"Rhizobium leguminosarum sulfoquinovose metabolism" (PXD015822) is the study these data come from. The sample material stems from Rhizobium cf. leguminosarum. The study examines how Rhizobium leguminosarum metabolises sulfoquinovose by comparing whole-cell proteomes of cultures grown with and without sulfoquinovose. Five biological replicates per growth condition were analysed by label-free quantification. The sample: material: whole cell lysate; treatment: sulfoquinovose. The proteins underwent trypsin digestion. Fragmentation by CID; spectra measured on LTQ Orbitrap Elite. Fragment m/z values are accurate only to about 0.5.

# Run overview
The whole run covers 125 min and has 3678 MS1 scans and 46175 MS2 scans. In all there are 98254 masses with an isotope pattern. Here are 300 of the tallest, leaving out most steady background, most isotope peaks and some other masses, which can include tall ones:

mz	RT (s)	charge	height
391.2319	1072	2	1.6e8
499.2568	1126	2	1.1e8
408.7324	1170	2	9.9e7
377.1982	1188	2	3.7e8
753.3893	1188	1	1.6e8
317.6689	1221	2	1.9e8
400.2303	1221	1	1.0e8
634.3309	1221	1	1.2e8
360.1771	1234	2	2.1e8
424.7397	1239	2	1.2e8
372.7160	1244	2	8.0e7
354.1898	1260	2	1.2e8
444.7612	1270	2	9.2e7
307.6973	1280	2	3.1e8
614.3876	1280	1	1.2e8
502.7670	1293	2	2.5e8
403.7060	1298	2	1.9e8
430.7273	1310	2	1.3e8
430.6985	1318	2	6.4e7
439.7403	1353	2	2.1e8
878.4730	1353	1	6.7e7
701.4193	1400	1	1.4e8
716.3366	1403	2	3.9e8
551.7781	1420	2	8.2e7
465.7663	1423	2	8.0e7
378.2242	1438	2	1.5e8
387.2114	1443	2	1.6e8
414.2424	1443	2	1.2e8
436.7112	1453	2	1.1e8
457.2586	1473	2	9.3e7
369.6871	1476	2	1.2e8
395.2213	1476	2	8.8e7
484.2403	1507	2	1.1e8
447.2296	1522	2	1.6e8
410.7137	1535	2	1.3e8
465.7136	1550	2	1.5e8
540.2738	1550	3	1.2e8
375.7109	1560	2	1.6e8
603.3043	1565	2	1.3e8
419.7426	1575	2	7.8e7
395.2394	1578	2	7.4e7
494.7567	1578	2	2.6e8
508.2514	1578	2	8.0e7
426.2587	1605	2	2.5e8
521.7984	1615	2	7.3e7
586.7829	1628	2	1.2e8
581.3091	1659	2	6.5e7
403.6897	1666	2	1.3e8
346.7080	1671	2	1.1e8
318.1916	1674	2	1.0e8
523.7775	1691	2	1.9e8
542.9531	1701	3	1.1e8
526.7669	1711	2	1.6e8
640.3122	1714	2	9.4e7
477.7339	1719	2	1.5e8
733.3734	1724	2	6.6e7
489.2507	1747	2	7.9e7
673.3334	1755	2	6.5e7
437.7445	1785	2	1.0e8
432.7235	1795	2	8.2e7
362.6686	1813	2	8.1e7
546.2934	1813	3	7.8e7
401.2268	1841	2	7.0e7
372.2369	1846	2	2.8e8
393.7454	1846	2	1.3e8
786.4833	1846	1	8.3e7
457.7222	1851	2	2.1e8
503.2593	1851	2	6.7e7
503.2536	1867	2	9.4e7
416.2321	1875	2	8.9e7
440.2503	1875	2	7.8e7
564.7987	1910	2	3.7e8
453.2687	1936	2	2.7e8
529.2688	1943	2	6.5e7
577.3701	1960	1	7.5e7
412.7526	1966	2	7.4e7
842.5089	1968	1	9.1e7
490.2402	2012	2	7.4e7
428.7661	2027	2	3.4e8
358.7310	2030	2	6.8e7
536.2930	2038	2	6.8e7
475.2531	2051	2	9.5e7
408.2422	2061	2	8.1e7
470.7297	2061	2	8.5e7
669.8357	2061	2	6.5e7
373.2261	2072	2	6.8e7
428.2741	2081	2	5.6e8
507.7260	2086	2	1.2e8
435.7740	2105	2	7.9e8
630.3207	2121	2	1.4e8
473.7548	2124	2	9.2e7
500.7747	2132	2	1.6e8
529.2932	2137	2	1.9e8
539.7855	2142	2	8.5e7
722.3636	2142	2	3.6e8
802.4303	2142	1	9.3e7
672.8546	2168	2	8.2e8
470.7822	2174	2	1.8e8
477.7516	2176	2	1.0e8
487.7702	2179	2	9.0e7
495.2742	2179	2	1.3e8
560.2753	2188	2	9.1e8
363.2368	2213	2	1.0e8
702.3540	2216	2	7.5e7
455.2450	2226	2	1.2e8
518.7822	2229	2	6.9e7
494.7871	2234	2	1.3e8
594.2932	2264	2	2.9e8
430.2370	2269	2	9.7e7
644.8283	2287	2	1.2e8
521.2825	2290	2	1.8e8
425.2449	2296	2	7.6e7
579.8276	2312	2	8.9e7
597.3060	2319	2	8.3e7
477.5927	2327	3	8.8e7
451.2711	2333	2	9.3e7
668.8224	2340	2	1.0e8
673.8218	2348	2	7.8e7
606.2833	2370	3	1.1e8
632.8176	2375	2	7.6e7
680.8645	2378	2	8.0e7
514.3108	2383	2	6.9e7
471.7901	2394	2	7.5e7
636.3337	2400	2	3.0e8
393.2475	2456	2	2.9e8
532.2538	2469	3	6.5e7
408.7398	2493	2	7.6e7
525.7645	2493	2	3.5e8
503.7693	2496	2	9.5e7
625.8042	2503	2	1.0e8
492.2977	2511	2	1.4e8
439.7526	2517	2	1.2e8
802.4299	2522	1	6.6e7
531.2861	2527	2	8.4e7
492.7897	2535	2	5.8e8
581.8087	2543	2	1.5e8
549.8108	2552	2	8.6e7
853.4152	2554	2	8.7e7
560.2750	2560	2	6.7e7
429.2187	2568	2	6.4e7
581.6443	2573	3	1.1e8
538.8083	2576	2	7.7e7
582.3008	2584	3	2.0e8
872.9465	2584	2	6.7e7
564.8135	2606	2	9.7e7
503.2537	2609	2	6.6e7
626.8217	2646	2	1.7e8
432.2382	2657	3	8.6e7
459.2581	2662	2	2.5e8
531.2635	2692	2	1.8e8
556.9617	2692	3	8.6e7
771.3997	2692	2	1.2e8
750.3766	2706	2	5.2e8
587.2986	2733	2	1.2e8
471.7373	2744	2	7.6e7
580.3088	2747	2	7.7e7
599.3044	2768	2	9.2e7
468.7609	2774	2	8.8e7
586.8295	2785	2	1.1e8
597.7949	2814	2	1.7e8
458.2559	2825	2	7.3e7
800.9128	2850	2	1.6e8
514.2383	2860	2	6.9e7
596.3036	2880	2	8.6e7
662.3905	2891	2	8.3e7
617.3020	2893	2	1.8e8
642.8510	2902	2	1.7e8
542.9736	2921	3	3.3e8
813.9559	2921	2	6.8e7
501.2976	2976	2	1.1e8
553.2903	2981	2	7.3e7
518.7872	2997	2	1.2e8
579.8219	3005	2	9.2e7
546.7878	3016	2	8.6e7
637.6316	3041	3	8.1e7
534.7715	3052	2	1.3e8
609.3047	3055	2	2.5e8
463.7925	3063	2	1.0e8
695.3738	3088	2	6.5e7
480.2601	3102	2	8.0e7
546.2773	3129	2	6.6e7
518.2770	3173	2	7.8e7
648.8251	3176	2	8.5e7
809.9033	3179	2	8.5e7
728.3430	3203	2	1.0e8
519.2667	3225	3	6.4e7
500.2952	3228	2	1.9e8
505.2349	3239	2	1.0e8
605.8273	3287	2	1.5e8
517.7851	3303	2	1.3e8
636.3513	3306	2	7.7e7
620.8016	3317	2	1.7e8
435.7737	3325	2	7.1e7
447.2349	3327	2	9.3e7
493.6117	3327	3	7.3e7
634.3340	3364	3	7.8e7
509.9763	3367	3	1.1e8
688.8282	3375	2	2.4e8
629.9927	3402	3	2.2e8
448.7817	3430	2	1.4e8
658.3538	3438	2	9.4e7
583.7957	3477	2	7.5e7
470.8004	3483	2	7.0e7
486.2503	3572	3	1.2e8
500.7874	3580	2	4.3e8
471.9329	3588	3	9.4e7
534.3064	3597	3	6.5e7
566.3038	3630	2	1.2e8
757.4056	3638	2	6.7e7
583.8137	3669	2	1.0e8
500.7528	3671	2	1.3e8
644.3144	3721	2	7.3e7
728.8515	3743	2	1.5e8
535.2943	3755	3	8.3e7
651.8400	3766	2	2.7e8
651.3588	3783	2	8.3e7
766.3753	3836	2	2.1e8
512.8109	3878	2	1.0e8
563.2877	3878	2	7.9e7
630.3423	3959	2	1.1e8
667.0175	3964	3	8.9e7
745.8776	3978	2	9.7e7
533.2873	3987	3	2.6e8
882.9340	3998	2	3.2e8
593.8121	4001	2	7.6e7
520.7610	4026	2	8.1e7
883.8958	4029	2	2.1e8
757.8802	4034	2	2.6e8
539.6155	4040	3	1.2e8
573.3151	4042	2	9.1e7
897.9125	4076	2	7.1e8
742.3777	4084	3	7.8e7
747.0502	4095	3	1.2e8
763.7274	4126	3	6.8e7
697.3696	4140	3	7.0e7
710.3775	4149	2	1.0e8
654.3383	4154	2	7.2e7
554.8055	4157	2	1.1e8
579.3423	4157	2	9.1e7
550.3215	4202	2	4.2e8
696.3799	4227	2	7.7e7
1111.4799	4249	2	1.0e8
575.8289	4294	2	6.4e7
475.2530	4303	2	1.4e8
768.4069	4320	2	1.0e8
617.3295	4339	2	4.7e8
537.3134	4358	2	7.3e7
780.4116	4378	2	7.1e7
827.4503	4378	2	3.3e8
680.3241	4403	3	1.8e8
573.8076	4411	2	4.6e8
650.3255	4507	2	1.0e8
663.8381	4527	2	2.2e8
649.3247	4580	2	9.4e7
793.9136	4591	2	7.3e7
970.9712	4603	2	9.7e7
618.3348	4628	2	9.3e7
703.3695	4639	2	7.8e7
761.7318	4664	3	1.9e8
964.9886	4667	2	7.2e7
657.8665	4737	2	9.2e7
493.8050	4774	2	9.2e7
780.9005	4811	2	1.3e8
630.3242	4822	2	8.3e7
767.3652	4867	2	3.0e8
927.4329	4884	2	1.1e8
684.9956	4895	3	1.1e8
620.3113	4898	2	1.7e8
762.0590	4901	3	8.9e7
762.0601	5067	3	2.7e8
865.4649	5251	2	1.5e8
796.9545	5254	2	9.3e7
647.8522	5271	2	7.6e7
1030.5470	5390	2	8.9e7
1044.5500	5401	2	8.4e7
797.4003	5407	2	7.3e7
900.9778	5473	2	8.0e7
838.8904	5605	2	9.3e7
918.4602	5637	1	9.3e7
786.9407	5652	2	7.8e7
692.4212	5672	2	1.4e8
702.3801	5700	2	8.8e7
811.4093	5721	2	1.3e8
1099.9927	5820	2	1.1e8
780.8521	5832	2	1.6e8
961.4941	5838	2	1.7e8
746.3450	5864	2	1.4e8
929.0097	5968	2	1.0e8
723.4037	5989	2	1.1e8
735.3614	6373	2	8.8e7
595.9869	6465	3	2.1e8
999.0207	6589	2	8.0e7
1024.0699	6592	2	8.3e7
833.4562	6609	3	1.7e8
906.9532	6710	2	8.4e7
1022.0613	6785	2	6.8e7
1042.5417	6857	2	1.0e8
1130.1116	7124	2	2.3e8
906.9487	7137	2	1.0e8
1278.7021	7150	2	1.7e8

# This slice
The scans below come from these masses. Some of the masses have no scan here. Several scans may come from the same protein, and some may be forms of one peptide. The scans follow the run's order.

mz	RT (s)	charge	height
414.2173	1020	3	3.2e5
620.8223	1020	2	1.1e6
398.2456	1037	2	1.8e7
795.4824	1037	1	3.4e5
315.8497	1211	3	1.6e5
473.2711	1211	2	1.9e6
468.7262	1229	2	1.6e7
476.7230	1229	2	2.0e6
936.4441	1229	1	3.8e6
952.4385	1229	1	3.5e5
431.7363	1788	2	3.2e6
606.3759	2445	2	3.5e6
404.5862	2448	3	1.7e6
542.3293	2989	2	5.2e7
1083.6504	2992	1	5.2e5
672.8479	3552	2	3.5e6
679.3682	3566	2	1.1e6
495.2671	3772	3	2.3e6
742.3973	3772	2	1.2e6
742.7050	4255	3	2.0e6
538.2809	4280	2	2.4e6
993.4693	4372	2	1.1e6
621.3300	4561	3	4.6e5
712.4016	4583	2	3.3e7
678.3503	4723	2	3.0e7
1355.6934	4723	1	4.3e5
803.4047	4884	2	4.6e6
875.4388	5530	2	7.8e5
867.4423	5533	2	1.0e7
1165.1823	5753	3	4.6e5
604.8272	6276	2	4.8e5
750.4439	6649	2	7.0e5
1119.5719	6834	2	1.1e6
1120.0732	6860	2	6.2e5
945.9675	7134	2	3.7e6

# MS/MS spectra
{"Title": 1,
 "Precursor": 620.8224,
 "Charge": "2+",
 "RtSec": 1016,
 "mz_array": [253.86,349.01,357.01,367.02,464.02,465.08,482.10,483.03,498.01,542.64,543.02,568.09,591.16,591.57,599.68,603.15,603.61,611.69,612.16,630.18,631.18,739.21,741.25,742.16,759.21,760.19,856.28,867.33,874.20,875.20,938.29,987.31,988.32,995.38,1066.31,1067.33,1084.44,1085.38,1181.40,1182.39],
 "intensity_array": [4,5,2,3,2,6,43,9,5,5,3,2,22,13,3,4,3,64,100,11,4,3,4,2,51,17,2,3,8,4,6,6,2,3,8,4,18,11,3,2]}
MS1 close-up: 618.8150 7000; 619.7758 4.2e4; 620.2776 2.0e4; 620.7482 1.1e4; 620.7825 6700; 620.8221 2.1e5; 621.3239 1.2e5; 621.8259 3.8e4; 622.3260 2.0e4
Peak annotations: {"y6": 630.18, "y7 +E": 759.21, "y8 +D": 874.20, "y9 +L": 987.31, "y10 +P": 1084.44, "y10++": 542.64, "b2 +RP": 253.86, "b3 +L": 367.02, "b4 +D": 482.10, "b6 +EQ": 739.21, "b7 +Q": 867.33, "b8 +A": 938.29, "b9 +G": 995.38, "y4-NH3": 357.01, "y7-H2O": 741.25, "y8-H2O": 856.28, "b3-H2O": 349.01, "b4-H2O": 464.02, "b4-NH3": 465.08, "p-H2O++": 611.69, "b4 iso1": 483.03, "y6 iso1": 631.18, "y7 iso1": 760.19, "y8 iso1": 875.20, "y9 iso1": 988.32, "y10 iso1": 1085.38}
Rank 1: RPLDEQQAGAR
Confidence: confident
Source protein: Cysteine--tRNA ligase (cysS, A0AB35FGM5, Rhizobium laguerreae)

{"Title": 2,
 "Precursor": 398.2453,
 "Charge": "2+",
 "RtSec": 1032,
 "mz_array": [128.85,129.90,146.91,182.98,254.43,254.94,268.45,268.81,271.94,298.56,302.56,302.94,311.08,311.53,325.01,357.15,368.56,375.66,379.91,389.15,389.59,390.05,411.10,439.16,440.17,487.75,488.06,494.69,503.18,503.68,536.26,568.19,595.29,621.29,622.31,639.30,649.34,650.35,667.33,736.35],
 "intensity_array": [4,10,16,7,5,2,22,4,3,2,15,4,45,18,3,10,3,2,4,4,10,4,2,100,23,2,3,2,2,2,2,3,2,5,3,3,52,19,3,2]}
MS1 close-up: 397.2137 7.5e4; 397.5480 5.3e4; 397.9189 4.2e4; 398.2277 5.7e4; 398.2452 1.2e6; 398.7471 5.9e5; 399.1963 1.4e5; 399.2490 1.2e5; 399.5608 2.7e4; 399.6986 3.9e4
Peak annotations: {"y1 +K": 146.91, "y3 +PI": 357.15, "y5 +PN": 568.19, "y6 +A": 639.30, "b4": 439.16, "b5 +P": 536.26, "b6 +I": 649.34, "p-H2O++": 389.15, "b4 iso1": 440.17, "b6 iso1": 650.35}
Rank 1: RAPNPIK
Confidence: confident
Source protein: Invasion associated locus B family protein (GR257_01895, A0A7K3V8V9, Rhizobium leguminosarum)

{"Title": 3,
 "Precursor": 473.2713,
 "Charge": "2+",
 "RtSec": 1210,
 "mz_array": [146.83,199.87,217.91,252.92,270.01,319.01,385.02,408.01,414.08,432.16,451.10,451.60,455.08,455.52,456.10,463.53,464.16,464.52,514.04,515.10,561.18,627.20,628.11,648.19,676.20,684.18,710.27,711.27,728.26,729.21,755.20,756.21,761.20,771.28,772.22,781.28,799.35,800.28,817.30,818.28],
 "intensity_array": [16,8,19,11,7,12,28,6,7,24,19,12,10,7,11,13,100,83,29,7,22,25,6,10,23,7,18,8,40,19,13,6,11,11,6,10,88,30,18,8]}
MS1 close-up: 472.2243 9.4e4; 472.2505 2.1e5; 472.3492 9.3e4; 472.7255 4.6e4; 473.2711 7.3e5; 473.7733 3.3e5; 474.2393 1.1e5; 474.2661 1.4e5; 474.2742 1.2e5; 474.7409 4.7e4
Peak annotations: {"y1 +K": 146.83, "y2 +A": 217.91, "y3 +T": 319.01, "y4 +L": 432.16, "y5 +E": 561.18, "y6 +D": 676.20, "b2 +IR": 270.01, "b3 +D": 385.02, "b4 +E": 514.04, "b5 +L": 627.20, "b6 +T": 728.26, "b7 +A": 799.35, "y2-H2O": 199.87, "y4-H2O": 414.08, "b2-NH3": 252.92, "b6-H2O": 710.27, "b7-H2O": 781.28, "p-H2O++": 464.16, "b4 iso1": 515.10, "b5 iso1": 628.11, "b6 iso1": 729.21, "b7 iso1": 800.28}
Rank 1: IRDELTAK
Confidence: confident
Source protein: Cysteine--tRNA ligase (cysS, A0AB35FGM5, Rhizobium laguerreae)

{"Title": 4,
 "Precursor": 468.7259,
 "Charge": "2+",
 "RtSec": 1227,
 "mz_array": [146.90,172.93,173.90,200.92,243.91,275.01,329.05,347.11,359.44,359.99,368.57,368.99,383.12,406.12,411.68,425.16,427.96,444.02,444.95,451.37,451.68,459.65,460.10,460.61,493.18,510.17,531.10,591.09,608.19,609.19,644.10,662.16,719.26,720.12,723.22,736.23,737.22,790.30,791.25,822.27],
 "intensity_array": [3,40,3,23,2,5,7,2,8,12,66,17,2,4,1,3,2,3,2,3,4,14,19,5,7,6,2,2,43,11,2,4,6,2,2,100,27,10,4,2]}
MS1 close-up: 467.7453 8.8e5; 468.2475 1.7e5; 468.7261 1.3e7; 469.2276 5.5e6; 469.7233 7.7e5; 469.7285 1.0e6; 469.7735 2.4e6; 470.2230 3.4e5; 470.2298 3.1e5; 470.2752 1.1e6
Peak annotations: {"y1 +K": 146.90, "y2 +Q": 275.01, "y3 +M": 406.12, "y4 +S": 493.18, "y5 +D": 608.19, "y6 +Q": 736.23, "y6++": 368.57, "y7++ +L": 425.16, "b2 +SL": 200.92, "b3 +Q": 329.05, "b4 +D": 444.02, "b5 +S": 531.10, "b6 +M": 662.16, "b7 +Q": 790.30, "y6-NH3": 719.26, "a2": 172.93, "p-H2O++": 459.65, "y5 iso1": 609.19, "y6-NH3 iso1": 720.12, "y6 iso1": 737.22, "b7 iso1": 791.25}
Rank 1: SLQDSMQK
Confidence: confident
Source protein: Invasion associated locus B family protein (GR257_01895, A0A7K3V8V9, Rhizobium leguminosarum)

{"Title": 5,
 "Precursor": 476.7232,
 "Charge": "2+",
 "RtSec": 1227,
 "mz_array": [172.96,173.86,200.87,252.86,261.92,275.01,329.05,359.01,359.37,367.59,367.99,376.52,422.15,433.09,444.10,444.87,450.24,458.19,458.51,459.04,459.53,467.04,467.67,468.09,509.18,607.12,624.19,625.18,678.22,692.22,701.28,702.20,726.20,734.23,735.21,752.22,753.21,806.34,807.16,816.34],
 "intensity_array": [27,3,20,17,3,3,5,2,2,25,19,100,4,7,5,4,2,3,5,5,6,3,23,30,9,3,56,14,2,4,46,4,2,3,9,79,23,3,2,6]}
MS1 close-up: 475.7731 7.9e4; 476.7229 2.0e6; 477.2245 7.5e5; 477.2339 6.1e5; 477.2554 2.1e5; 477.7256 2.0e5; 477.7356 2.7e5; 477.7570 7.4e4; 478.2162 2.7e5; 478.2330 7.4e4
Relative to scan 4, the neutral mass is about 15.99 Da heavier. The peaks in common include scan 4's b2, b3, b4 and y2. Moved by the same mass: that scan's b6 to 678.22, b7 to 806.34, y3 to 422.15, y4 to 509.18, y5 to 624.19.
Peak annotations: {"y2 +QK": 275.01, "y3 +M[+15.9949]": 422.15, "y4 +S": 509.18, "y5 +D": 624.19, "y6 +Q": 752.22, "y6++": 376.52, "y7++ +L": 433.09, "b2 +SL": 200.87, "b3 +Q": 329.05, "b4 +D": 444.10, "b6 +SM[+15.9949]": 678.22, "b7 +Q": 806.34, "y5-NH3": 607.12, "y6-H2O": 734.23, "y6-NH3": 735.21, "y6-H2O++": 367.59, "a2": 172.96, "p-H2O++": 468.09, "y5 iso1": 625.18, "y6 iso1": 753.21}
Rank 1: SLQDSM[+15.9949]QK
Confidence: confident
Source protein: Invasion associated locus B family protein (GR257_01895, A0A7K3V8V9, Rhizobium leguminosarum)

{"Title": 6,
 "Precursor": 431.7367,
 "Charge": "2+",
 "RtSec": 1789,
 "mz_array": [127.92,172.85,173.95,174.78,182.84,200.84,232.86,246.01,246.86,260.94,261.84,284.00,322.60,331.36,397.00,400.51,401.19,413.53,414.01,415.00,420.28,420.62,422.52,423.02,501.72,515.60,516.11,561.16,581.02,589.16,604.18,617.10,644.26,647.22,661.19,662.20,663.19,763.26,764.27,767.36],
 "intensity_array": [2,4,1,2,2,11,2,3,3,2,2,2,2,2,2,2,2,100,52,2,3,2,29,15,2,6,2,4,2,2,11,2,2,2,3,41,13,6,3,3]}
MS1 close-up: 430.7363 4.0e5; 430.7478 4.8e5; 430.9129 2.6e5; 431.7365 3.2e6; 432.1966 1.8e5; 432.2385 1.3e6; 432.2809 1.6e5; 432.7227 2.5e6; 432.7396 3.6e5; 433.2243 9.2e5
Peak annotations: {"y2 +VK": 246.01, "y4 +WE": 561.16, "y5 +T": 662.20, "y6 +T": 763.26, "b2 +VT": 200.84, "a2": 172.85, "p-H2O++": 422.52, "y5 iso1": 663.19, "y6 iso1": 764.27}
Rank 1: VTTWEVK
Confidence: possible
Source protein: Cysteine--tRNA ligase (cysS, A0AB35FGM5, Rhizobium laguerreae), if the peptide is right

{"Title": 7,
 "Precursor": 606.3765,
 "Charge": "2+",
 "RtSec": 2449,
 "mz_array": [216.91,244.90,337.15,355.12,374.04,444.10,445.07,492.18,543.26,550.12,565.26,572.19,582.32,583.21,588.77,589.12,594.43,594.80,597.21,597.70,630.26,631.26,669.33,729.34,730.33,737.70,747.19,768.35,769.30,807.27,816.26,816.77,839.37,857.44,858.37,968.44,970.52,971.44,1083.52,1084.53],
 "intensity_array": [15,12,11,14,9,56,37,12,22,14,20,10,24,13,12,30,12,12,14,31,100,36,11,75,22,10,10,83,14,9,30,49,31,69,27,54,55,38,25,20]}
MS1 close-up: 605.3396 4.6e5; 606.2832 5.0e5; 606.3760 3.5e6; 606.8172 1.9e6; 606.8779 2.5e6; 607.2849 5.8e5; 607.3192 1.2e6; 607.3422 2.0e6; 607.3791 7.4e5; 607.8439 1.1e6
Peak annotations: {"y4": 444.10, "y5 +V": 543.26, "y6 +S": 630.26, "y7 +V": 729.34, "y8 +Q": 857.44, "y9 +L": 970.52, "y10 +L": 1083.52, "b3 +KLL": 355.12, "b5 +QV": 582.32, "b6 +S": 669.33, "b7 +V": 768.35, "b3-H2O": 337.15, "b5-NH3": 565.26, "p-H2O++": 597.70, "y6 iso1": 631.26, "y7 iso1": 730.33, "b7 iso1": 769.30, "y8 iso1": 858.37, "y9 iso1": 971.44, "y10 iso1": 1084.53}
Rank 1: KLLQVSVPTAR
Confidence: confident
Source protein: Invasion associated locus B family protein (GR257_01895, A0A7K3V8V9, Rhizobium leguminosarum)

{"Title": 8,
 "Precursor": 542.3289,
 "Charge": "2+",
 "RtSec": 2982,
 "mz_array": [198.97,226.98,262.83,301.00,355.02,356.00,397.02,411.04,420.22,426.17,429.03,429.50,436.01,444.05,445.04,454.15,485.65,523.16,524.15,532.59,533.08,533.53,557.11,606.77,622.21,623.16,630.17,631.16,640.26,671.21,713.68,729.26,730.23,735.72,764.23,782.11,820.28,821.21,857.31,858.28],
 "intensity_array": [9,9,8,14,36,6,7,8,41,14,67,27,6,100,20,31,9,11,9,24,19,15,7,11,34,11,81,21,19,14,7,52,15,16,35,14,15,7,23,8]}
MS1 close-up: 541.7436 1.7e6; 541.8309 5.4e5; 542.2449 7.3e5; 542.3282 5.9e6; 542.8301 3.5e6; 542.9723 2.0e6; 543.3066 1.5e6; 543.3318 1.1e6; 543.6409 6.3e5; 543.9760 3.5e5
Compared with scan 7, this peptide measures about 128.10 Da lighter. Shared peaks include that scan's y4, y6, y7 and y8. Shifted by that mass: that scan's b3 to 226.98 (b2 here), b5 to 454.15 (b4 here), b7 to 640.26 (b6 here).
Peak annotations: {"y4": 444.05, "y6 +SV": 630.17, "y7 +V": 729.26, "y8 +Q": 857.31, "y8++": 429.03, "y9++ +L": 485.65, "b2 +LL": 226.98, "b3 +Q": 355.02, "b4 +V": 454.15, "b6 +SV": 640.26, "b4-H2O": 436.01, "b5-H2O": 523.16, "b6-H2O": 622.21, "b8-H2O": 820.28, "a2": 198.97, "a4": 426.17, "p-H2O++": 533.08, "b3 iso1": 356.00, "y4 iso1": 445.04, "b6-H2O iso1": 623.16, "y6 iso1": 631.16, "y7 iso1": 730.23, "b8-H2O iso1": 821.21, "y8 iso1": 858.28}
Rank 1: LLQVSVPTAR
Confidence: confident
Source protein: Invasion associated locus B family protein (GR257_01895, A0A7K3V8V9, Rhizobium leguminosarum)

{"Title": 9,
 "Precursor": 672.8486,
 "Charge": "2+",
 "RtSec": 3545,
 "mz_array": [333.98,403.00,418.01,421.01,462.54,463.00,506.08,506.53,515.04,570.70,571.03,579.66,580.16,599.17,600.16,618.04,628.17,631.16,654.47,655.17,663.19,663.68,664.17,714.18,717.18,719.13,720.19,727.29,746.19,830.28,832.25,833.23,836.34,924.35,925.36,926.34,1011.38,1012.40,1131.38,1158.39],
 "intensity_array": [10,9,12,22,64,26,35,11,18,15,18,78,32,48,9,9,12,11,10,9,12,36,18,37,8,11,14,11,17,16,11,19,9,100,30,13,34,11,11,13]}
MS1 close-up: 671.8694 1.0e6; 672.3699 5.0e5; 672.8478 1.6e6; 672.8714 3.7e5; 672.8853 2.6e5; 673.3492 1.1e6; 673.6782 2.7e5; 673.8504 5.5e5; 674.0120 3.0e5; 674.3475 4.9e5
Peak annotations: {"y5": 599.17, "y6 +D": 714.18, "y8 +PI": 924.35, "y8++": 462.54, "y9 +S": 1011.38, "y9++": 506.08, "y10 +F": 1158.39, "y10++": 579.66, "b3 +SVF": 333.98, "b4 +S": 421.01, "b6 +PI": 631.16, "b7 +D": 746.19, "b4-H2O": 403.00, "p-H2O++": 663.68, "y5 iso1": 600.16, "y8 iso1": 925.36, "y9 iso1": 1012.40}
Rank 1: SVFSPIDPNNVR
Confidence: probable
Source protein: Cysteine--tRNA ligase (cysS, A0AB35FGM5, Rhizobium laguerreae)

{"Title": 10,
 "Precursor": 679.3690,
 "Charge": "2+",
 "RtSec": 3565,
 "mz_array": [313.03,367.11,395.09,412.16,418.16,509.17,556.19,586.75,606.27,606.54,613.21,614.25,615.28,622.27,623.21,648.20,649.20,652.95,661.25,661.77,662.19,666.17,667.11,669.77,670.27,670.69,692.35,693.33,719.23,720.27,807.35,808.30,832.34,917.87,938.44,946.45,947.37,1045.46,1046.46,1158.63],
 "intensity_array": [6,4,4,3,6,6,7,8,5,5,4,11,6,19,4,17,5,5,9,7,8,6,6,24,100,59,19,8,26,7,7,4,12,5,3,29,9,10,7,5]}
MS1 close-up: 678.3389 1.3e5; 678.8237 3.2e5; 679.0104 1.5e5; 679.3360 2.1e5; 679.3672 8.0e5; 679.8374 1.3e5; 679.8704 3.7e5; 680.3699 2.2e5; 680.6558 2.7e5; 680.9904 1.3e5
Peak annotations: no ion series assigned
Rank 1: no reliable match

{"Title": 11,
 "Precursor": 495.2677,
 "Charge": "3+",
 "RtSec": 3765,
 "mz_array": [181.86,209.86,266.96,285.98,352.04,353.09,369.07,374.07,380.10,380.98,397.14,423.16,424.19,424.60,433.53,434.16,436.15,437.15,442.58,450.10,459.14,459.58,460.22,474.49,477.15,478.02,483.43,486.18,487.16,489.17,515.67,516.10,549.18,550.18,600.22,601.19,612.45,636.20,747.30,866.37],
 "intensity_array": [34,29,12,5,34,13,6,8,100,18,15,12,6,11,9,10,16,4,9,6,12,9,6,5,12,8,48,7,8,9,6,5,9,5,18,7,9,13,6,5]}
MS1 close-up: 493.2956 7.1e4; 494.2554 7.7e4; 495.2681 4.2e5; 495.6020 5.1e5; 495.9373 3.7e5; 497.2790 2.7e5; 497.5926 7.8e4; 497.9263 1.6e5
Peak annotations: {"y3 +NFR": 436.15, "y4 +I": 549.18, "y5 +S": 636.20, "y6++ +T": 369.07, "y7++ +F": 442.58, "b5": 487.16, "b6 +I": 600.22, "b7 +F": 747.30, "b7++": 374.07, "b8++ +T": 424.60, "y7-H2O": 866.37, "b10-H2O++": 515.67, "y7-NH3++ or y7-H2O++": 434.16, "a5 or b9-H2O++": 459.14, "p-H2O+++": 489.17, "y3 iso1": 437.15, "b6 iso1": 601.19}
Rank 1: KGSDVIFTSINFR
Confidence: confident
Source protein: Invasion associated locus B family protein (GR257_01895, A0A7K3V8V9, Rhizobium leguminosarum)

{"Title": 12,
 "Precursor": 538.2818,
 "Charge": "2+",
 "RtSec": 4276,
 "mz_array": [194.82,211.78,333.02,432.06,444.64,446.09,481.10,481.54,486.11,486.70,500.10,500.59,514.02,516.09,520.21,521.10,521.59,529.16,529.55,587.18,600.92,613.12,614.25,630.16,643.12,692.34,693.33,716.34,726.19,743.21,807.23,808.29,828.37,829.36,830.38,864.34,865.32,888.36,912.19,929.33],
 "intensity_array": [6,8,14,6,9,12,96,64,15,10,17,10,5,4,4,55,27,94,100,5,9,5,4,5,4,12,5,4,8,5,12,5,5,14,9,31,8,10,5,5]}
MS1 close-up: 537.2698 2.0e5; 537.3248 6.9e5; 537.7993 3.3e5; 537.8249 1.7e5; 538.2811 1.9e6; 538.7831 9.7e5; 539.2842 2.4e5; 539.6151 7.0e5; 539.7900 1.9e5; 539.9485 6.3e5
Peak annotations: {"y2 +WK": 333.02, "y3 +L": 446.09, "y5 +FV": 692.34, "y6 +D": 807.23, "y7 +G": 864.34, "y8++ +P": 481.10, "b6": 630.16, "b7 +L": 743.21, "b8 +W": 929.33, "b2-NH3": 194.82, "b5-NH3": 514.02, "b6-NH3": 613.12, "b7-NH3": 726.19, "b8-NH3": 912.19, "p-H2O++": 529.55, "y5 iso1": 693.33, "y6 iso1": 808.29, "y7 iso1": 865.32}
Rank 1: NPGDFVLWK
Confidence: confident
Source protein: Cysteine--tRNA ligase (cysS, A0AB35FGM5, Rhizobium laguerreae)

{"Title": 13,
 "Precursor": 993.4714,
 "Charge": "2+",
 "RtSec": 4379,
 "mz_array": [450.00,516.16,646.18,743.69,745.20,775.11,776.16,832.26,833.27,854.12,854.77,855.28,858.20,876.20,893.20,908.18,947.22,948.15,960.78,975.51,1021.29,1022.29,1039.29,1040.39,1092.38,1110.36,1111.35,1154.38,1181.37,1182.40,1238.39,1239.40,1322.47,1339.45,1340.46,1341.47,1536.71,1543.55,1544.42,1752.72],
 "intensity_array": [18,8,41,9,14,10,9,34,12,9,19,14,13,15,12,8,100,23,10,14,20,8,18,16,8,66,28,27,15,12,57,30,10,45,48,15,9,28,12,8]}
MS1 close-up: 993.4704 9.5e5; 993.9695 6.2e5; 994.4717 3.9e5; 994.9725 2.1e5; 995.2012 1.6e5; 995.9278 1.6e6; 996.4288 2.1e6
Peak annotations: {"y4": 450.00, "y6 +PV": 646.18, "y7 +E": 775.11, "y8 +G": 832.26, "y9 +D": 947.22, "y10 +Y": 1110.36, "y11 +A": 1181.37, "y12 +G": 1238.39, "y13 +T": 1339.45, "y14++ +F": 743.69, "y15 +G": 1543.55, "y17++ +LE": 893.20, "b9": 876.20, "b10 +Y": 1039.29, "b11 +D": 1154.38, "b13 +GE": 1340.46, "b15 +PV": 1536.71, "b17 +SE": 1752.72, "y10-H2O": 1092.38, "b9-H2O": 858.20, "b10-H2O": 1021.29, "b13-H2O or y13-NH3": 1322.47, "y8 iso1": 833.27, "y9 iso1": 948.15, "y10 iso1": 1111.35, "y11 iso1": 1182.40, "y12 iso1": 1239.40, "b13 iso1": 1341.47, "y15 iso1": 1544.42}
Rank 1: ISLEGFTGAYDGEPVSESK
Confidence: confident
Source protein: Invasion associated locus B family protein (GR257_01895, A0A7K3V8V9, Rhizobium leguminosarum)

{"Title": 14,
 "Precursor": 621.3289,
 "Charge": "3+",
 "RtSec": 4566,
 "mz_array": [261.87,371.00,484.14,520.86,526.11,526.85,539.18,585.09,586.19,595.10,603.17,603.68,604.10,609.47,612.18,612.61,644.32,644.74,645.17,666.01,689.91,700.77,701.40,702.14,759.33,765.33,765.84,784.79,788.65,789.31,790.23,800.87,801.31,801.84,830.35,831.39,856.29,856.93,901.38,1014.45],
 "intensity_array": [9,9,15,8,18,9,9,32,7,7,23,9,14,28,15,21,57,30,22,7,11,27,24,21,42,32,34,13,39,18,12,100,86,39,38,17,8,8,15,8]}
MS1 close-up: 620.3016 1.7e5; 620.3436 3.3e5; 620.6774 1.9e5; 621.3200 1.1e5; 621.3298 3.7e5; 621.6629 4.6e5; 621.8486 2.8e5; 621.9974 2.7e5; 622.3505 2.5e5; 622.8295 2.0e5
Peak annotations: {"y10++": 539.18, "y12++ +PL": 644.32, "y13++ +I": 700.77, "y14++ +E": 765.84, "y15++ +A": 800.87}
Rank 1: C[+57.0215]TAEIPLTDAMIASLKK
Confidence: probable
Source protein: Invasion associated locus B family protein (GR257_01895, A0A7K3V8V9, Rhizobium leguminosarum)

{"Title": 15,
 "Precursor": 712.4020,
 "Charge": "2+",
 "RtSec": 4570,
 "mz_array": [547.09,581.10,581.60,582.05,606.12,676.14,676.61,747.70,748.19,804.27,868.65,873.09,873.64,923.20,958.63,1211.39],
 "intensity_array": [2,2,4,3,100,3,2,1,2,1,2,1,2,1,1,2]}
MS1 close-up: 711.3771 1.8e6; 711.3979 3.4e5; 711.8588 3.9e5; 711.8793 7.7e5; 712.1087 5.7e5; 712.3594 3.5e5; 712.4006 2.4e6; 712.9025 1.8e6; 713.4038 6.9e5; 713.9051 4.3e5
Peak annotations: {"y12++": 606.12, "b7": 676.14}
Rank 1: LVPPGVIMQIDGGK
Confidence: unlikely
Close rivals: LVPPGVLMQIDGGK [unlikely]
These differ only by I and L, which have the same mass.
Source protein: Invasion associated locus B family protein (GR257_01895, A0A7K3V8V9, Rhizobium leguminosarum), if the peptide is right

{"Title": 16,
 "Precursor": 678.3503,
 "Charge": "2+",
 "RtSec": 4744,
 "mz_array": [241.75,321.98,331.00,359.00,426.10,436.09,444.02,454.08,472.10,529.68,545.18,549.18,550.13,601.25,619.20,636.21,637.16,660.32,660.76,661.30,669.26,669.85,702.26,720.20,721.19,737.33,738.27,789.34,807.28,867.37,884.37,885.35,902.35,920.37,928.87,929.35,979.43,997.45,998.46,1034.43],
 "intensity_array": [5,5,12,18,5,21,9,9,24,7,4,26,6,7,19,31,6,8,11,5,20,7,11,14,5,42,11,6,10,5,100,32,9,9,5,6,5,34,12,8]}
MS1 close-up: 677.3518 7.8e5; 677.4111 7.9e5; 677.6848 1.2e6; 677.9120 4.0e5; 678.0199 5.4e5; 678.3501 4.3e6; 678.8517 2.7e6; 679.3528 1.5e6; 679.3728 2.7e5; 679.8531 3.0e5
Against scan 11, this peptide measures about 128.10 Da lighter. Shared peaks include that scan's y3, y4 and y5. Moved by the same mass: that scan's b5 to 359.00 (b4 here), b6 to 472.10 (b5 here), b7 to 619.20 (b6 here).
Peak annotations: {"y2 +FR": 321.98, "y3 +N": 436.09, "y4 +I": 549.18, "y5 +S": 636.21, "y6 +T": 737.33, "y7 +F": 884.37, "y8 +I": 997.45, "b4": 359.00, "b5 +I": 472.10, "b6 +F": 619.20, "b7 +T": 720.20, "b8 +S": 807.28, "b9 +I": 920.37, "b10 +N": 1034.43, "y7-NH3": 867.37, "y8-H2O": 979.43, "b5-H2O": 454.08, "b6-H2O": 601.25, "b7-H2O": 702.26, "b8-H2O": 789.34, "b9-H2O": 902.35, "a4": 331.00, "p-H2O++": 669.26, "y4 iso1": 550.13, "y5 iso1": 637.16, "b7 iso1": 721.19, "y6 iso1": 738.27, "y7 iso1": 885.35, "y8 iso1": 998.46}
Rank 1: GSDVIFTSINFR
Confidence: confident
Source protein: Invasion associated locus B family protein (GR257_01895, A0A7K3V8V9, Rhizobium leguminosarum)

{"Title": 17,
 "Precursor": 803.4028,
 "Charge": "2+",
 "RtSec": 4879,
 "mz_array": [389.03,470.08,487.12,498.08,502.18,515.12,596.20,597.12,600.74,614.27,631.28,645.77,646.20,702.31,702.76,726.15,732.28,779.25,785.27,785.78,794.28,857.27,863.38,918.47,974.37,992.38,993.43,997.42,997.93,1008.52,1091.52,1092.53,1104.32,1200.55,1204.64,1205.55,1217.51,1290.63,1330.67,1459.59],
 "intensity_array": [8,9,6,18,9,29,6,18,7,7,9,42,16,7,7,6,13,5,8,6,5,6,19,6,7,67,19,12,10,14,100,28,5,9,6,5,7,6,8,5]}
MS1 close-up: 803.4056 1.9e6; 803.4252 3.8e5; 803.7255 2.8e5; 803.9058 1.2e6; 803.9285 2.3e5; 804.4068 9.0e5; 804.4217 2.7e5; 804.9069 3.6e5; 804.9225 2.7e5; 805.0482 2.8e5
Peak annotations: {"y3 +IEK": 389.03, "y4 +I": 502.18, "y5 +E": 631.28, "y6 +T": 732.28, "y7 +M": 863.38, "y8 +E": 992.38, "y9 +V": 1091.52, "y10 +I": 1204.64, "b5": 515.12, "b10": 1104.32, "b11 +I": 1217.51, "b12 +I": 1330.67, "b13 +E": 1459.59, "y8-H2O": 974.37, "b5-NH3": 498.08, "b6-H2O": 596.20, "b6-NH3": 597.12, "b7-NH3": 726.15, "b8-NH3": 857.27, "b11-NH3": 1200.55, "a5": 487.12, "p-H2O++": 794.28, "y8 iso1": 993.43, "y9 iso1": 1092.53, "y10 iso1": 1205.55}
Rank 1: ATDNIVEMTEIIEK
Confidence: confident
Source protein: Cysteine--tRNA ligase (cysS, A0AB35FGM5, Rhizobium laguerreae)

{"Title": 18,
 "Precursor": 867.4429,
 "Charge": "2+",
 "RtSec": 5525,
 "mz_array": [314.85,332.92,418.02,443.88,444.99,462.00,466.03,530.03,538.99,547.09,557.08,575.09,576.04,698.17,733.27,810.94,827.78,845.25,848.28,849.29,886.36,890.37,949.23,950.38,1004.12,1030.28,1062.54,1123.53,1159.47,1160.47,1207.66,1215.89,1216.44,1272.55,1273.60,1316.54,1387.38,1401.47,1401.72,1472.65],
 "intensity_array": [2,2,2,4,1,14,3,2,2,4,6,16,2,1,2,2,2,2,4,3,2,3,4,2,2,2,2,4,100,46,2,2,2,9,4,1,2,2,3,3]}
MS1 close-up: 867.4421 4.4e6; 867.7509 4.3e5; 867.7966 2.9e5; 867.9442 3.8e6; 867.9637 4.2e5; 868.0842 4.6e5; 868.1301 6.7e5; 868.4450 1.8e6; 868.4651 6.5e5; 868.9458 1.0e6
Peak annotations: {"y4": 418.02, "y7 +AMI": 733.27, "y8 +D": 848.28, "y9 +T": 949.23, "y11 +PL": 1159.47, "y12 +I": 1272.55, "y13 +E": 1401.72, "y14 +A": 1472.65, "b3 +C[+57.0215]TA": 332.92, "b4 +E": 462.00, "b5 +I": 575.09, "b8 +PLT": 886.36, "b12": 1316.54, "y9-H2O++": 466.03, "b3-H2O": 314.85, "b4-H2O": 443.88, "b5-H2O": 557.08, "a5": 547.09, "b5 iso1": 576.04, "y9 iso1": 950.38, "y11 iso1": 1160.47, "y12 iso1": 1273.60}
Rank 1: C[+57.0215]TAEIPLTDAMIASLK
Confidence: confident
Source protein: Invasion associated locus B family protein (GR257_01895, A0A7K3V8V9, Rhizobium leguminosarum)

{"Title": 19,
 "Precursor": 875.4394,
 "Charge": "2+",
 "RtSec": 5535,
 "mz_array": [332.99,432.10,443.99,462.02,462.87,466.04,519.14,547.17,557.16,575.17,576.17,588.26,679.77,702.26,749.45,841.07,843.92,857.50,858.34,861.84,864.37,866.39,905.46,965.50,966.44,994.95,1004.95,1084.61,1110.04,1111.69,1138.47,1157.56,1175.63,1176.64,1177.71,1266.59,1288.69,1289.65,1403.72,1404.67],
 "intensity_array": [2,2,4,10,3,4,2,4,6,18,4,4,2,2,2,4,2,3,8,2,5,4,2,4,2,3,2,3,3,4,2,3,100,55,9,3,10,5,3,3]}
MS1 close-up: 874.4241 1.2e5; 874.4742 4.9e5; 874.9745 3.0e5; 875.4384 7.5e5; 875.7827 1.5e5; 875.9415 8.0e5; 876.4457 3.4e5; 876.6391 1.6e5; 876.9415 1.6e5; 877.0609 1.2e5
Relative to scan 18, the neutral mass is about 15.99 Da heavier. Shared peaks include that scan's b3, b4 and b5. Shifted by that mass: scan 18's y7 to 749.45, y8 to 864.37, y9 to 965.50, y11 to 1175.63, y12 to 1288.69.
Peak annotations: {"y7": 749.45, "y8 +D": 864.37, "y9 +T": 965.50, "y11 +PL": 1175.63, "y11++": 588.26, "y12 +I": 1288.69, "b3 +C[+57.0215]TA": 332.99, "b4 +E": 462.02, "b5 +I": 575.17, "b13": 1403.72, "y11-H2O": 1157.56, "b5-H2O": 557.16, "a5": 547.17, "a8": 858.34, "p-H2O++": 866.39, "b4 iso1": 462.87, "b5 iso1": 576.17, "y9 iso1": 966.44, "y11 iso1": 1176.64, "y12 iso1": 1289.65, "b13 iso1": 1404.67}
Rank 1: C[+57.0215]TAEIPLTDAM[+15.9949]IASLK
Confidence: probable
Source protein: Invasion associated locus B family protein (GR257_01895, A0A7K3V8V9, Rhizobium leguminosarum)

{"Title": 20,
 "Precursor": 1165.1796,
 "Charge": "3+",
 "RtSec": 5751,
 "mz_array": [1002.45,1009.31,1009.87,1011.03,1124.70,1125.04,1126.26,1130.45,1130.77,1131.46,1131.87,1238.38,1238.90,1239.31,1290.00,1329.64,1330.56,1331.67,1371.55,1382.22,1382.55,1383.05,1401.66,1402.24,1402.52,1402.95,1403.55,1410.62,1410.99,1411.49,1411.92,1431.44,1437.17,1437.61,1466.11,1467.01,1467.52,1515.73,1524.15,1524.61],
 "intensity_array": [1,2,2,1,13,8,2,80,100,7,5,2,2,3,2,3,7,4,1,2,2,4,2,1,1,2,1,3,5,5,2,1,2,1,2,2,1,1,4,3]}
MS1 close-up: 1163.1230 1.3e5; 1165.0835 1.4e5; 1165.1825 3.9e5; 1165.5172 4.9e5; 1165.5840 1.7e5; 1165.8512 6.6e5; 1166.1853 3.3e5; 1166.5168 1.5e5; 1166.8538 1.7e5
Peak annotations: no ion series assigned
Rank 1: no confident match

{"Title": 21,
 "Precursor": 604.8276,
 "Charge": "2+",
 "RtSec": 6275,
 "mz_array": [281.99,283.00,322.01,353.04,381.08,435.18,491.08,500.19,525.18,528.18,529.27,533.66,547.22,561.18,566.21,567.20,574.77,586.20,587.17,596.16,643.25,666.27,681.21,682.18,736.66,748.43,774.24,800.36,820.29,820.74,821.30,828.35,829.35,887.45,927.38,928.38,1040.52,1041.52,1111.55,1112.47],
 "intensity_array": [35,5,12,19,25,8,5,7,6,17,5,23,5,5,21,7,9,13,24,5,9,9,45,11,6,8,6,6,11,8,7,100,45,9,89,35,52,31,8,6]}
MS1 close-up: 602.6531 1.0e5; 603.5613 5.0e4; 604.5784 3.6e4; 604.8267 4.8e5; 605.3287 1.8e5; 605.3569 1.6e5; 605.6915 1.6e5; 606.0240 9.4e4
Peak annotations: {"y2 +FR": 322.01, "y3 +L": 435.18, "y4 +M": 566.21, "y5 +D": 681.21, "y6 +F": 828.35, "y7 +V": 927.38, "y8 +I": 1040.52, "y9 +A": 1111.55, "b3 +PAI": 281.99, "b4 +V": 381.08, "b5 +F": 528.18, "b6 +D": 643.25, "b7 +M": 774.24, "b8 +L": 887.45, "y9-H2O++": 547.22, "a5": 500.19, "b5 iso1": 529.27, "y4 iso1": 567.20, "y5 iso1": 682.18, "y6 iso1": 829.35, "y7 iso1": 928.38, "y8 iso1": 1041.52, "y9 iso1": 1112.47}
Rank 1: PAIVFDMLFR
Confidence: confident
Source protein: Cysteine--tRNA ligase (cysS, A0AB35FGM5, Rhizobium laguerreae)

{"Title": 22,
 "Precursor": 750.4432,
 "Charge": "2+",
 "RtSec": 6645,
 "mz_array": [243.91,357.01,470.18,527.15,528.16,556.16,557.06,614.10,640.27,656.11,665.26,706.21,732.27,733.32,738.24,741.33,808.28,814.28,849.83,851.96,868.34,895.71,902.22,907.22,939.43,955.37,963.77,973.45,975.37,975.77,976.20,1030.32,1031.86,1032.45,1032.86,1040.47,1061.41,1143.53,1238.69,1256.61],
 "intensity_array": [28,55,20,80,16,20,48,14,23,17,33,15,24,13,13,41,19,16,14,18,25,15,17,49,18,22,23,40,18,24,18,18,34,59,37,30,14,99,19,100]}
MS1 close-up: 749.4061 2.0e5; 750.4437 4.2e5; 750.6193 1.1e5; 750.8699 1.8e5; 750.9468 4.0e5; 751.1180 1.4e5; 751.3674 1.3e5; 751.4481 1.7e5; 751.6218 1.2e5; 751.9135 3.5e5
Peak annotations: {"y2 +PK": 243.91, "y3 +L": 357.01, "y4 +L": 470.18, "y5 +G": 527.15, "y6 +L": 640.27, "y8 +DL": 868.34, "y9 +A": 939.43, "y10 +T": 1040.47, "y11++ +A": 556.16, "y13++ +FA": 665.26, "b10": 973.45, "b11 +G": 1030.32, "b12 +L": 1143.53, "b13 +L": 1256.61, "b7-H2O": 614.10, "b10-H2O": 955.37, "p-H2O++": 741.33, "y5 iso1": 528.16}
Rank 1: AVFAATADLLGLLPK
Confidence: confident
Source protein: Cysteine--tRNA ligase (cysS, A0AB35FGM5, Rhizobium laguerreae)

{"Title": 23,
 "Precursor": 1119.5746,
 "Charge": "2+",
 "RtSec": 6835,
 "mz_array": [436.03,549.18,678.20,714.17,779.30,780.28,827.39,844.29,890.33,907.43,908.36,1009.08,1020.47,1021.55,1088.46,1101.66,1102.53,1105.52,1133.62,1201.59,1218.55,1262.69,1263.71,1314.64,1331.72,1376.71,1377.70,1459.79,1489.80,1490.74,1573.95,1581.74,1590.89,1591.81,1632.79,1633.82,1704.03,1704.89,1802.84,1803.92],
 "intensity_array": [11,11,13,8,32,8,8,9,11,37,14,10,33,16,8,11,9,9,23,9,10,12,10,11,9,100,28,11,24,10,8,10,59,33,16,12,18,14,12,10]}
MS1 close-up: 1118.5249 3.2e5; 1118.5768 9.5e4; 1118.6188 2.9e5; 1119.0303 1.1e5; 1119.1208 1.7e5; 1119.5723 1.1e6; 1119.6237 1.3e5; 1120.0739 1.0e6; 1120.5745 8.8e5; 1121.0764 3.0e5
Peak annotations: {"y4": 436.03, "y5 +I": 549.18, "y6 +E": 678.20, "y7 +T": 779.30, "y8 +Q": 907.43, "y9 +L": 1020.47, "y10 +L": 1133.62, "y11 +E": 1262.69, "y12 +N": 1376.71, "y13 +I": 1489.80, "y14 +T": 1590.89, "y15 +I": 1704.03, "b10": 1105.52, "b11 +L": 1218.55, "b12 +L": 1331.72, "b13 +Q": 1459.79, "b16 +TEI": 1802.84, "y8-NH3": 890.33, "y14-NH3": 1573.95, "b8-H2O": 844.29, "b10-NH3": 1088.46, "b11-NH3": 1201.59, "b12-NH3": 1314.64, "y7 iso1": 780.28, "y8 iso1": 908.36, "y9 iso1": 1021.55, "y11 iso1": 1263.71, "y12 iso1": 1377.70, "y13 iso1": 1490.74, "y14 iso1": 1591.81, "y15 iso1": 1704.89, "b16 iso1": 1803.92}
Rank 1: SEGNFITINELLQTEIFGGR
Confidence: confident
Source protein: a variant or close relative of Cysteine--tRNA ligase (cysS, A0AB35FGM5, Rhizobium laguerreae)

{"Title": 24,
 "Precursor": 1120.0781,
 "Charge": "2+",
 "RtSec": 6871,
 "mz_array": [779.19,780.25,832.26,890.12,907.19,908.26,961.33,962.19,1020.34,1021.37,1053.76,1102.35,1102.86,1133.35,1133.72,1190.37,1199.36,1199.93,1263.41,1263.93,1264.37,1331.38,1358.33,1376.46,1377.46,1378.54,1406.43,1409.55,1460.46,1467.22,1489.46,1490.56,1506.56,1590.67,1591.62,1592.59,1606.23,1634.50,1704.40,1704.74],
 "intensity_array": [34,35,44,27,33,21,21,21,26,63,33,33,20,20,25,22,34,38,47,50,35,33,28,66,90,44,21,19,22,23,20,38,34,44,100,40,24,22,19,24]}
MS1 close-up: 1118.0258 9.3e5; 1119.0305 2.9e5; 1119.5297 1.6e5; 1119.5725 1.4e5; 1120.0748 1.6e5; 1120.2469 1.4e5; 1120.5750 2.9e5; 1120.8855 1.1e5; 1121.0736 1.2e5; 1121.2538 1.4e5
Peak annotations: {"y7": 779.19, "y8 +Q": 907.19, "y9 +L": 1020.34, "y10 +L": 1133.72, "y12 +NE": 1376.46, "y13 +I": 1489.46, "y14 +T": 1590.67, "b12": 1331.38, "y8-NH3": 890.12, "a11": 1190.37, "y8 iso1": 908.26}
Rank 1: SEGNFITINELLQTEIFGGR picked at isotope +1
Confidence: possible
Source protein: a variant or close relative of Cysteine--tRNA ligase (cysS, A0AB35FGM5, Rhizobium laguerreae), if the peptide is right

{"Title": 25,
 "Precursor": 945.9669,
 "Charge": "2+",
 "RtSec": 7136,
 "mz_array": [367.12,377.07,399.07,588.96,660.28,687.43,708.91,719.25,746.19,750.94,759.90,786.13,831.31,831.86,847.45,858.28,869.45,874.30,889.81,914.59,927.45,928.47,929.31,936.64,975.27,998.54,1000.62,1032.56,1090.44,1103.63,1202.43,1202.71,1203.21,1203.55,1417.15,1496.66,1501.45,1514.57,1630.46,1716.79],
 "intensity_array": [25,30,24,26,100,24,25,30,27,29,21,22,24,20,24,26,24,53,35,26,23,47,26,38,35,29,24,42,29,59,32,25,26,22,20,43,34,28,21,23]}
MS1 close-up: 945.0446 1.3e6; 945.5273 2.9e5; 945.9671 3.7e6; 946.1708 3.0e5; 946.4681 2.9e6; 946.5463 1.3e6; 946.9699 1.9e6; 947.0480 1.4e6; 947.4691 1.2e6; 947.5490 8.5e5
Peak annotations: {"y3 +AMR": 377.07, "y5 +LV": 588.96, "y6 +A": 660.28, "y8 +VD": 874.30, "y10 +SA": 1032.56, "y11 +A": 1103.63, "y12 +V": 1202.43, "y16": 1630.46, "b15": 1514.57, "b17 +AM": 1716.79, "y9-H2O": 927.45, "b15-H2O": 1496.66, "a8": 831.31, "y9-NH3 or b9-H2O": 928.47, "p-H2O++": 936.64}
Rank 1: MEIDEAVASAVDALVAMR
Confidence: confident
Source protein: Cysteine--tRNA ligase (cysS, A0AB35FGM5, Rhizobium laguerreae)

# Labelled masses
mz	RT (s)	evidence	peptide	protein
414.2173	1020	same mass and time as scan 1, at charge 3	RPLDEQQAGAR	cysS
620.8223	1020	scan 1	RPLDEQQAGAR	cysS
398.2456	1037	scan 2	RAPNPIK	Invasion associated locus B family protein (A0A7K3V8V9)
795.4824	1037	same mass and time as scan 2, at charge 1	RAPNPIK	Invasion associated locus B family protein (A0A7K3V8V9)
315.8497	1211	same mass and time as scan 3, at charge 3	IRDELTAK	cysS
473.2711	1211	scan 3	IRDELTAK	cysS
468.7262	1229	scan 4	SLQDSMQK	Invasion associated locus B family protein (A0A7K3V8V9)
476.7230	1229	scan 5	SLQDSM[+15.9949]QK	Invasion associated locus B family protein (A0A7K3V8V9)
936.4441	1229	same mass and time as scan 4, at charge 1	SLQDSMQK	Invasion associated locus B family protein (A0A7K3V8V9)
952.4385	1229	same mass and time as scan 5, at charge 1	SLQDSM[+15.9949]QK	Invasion associated locus B family protein (A0A7K3V8V9)
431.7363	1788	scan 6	VTTWEVK (uncertain)	cysS, if the peptide is right
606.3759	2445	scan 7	KLLQVSVPTAR	Invasion associated locus B family protein (A0A7K3V8V9)
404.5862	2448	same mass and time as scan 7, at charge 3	KLLQVSVPTAR	Invasion associated locus B family protein (A0A7K3V8V9)
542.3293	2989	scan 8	LLQVSVPTAR	Invasion associated locus B family protein (A0A7K3V8V9)
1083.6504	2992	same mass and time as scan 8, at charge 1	LLQVSVPTAR	Invasion associated locus B family protein (A0A7K3V8V9)
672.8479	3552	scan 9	SVFSPIDPNNVR	cysS
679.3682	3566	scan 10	no label	-
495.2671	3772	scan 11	KGSDVIFTSINFR	Invasion associated locus B family protein (A0A7K3V8V9)
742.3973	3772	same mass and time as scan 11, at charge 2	KGSDVIFTSINFR	Invasion associated locus B family protein (A0A7K3V8V9)
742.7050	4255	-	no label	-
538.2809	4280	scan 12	NPGDFVLWK	cysS
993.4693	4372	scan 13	ISLEGFTGAYDGEPVSESK	Invasion associated locus B family protein (A0A7K3V8V9)
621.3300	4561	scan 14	C[+57.0215]TAEIPLTDAMIASLKK	Invasion associated locus B family protein (A0A7K3V8V9)
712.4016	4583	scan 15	LVPPGVIMQIDGGK (only a guess)	Invasion associated locus B family protein (A0A7K3V8V9), if the peptide is right
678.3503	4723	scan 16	GSDVIFTSINFR	Invasion associated locus B family protein (A0A7K3V8V9)
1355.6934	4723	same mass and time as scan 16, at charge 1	GSDVIFTSINFR	Invasion associated locus B family protein (A0A7K3V8V9)
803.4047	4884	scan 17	ATDNIVEMTEIIEK	cysS
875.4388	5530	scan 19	C[+57.0215]TAEIPLTDAM[+15.9949]IASLK	Invasion associated locus B family protein (A0A7K3V8V9)
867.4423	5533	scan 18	C[+57.0215]TAEIPLTDAMIASLK	Invasion associated locus B family protein (A0A7K3V8V9)
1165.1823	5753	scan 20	no label	-
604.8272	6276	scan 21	PAIVFDMLFR	cysS
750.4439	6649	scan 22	AVFAATADLLGLLPK	cysS
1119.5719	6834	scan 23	SEGNFITINELLQTEIFGGR	a variant or close relative of cysS
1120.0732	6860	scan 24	SEGNFITINELLQTEIFGGR picked at isotope +1 (uncertain)	a variant or close relative of cysS, if the peptide is right
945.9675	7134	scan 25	MEIDEAVASAVDALVAMR	cysS

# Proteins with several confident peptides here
- Scans 1, 3, 9, 12, 17, 21, 22, 23 and 25: 9 peptides of Cysteine--tRNA ligase (cysS, A0AB35FGM5, Rhizobium laguerreae) or of its close relatives. Scans 6 and 24 may belong here too.
- Scans 2, 4, 5, 7, 8, 11, 13, 14, 16, 18 and 19: 9 peptides of Invasion associated locus B family protein (GR257_01895, A0A7K3V8V9, Rhizobium leguminosarum). These scans cover residues 95-105, 133-187 and 194-201 of its 220 residues. Scan 15 may belong here too.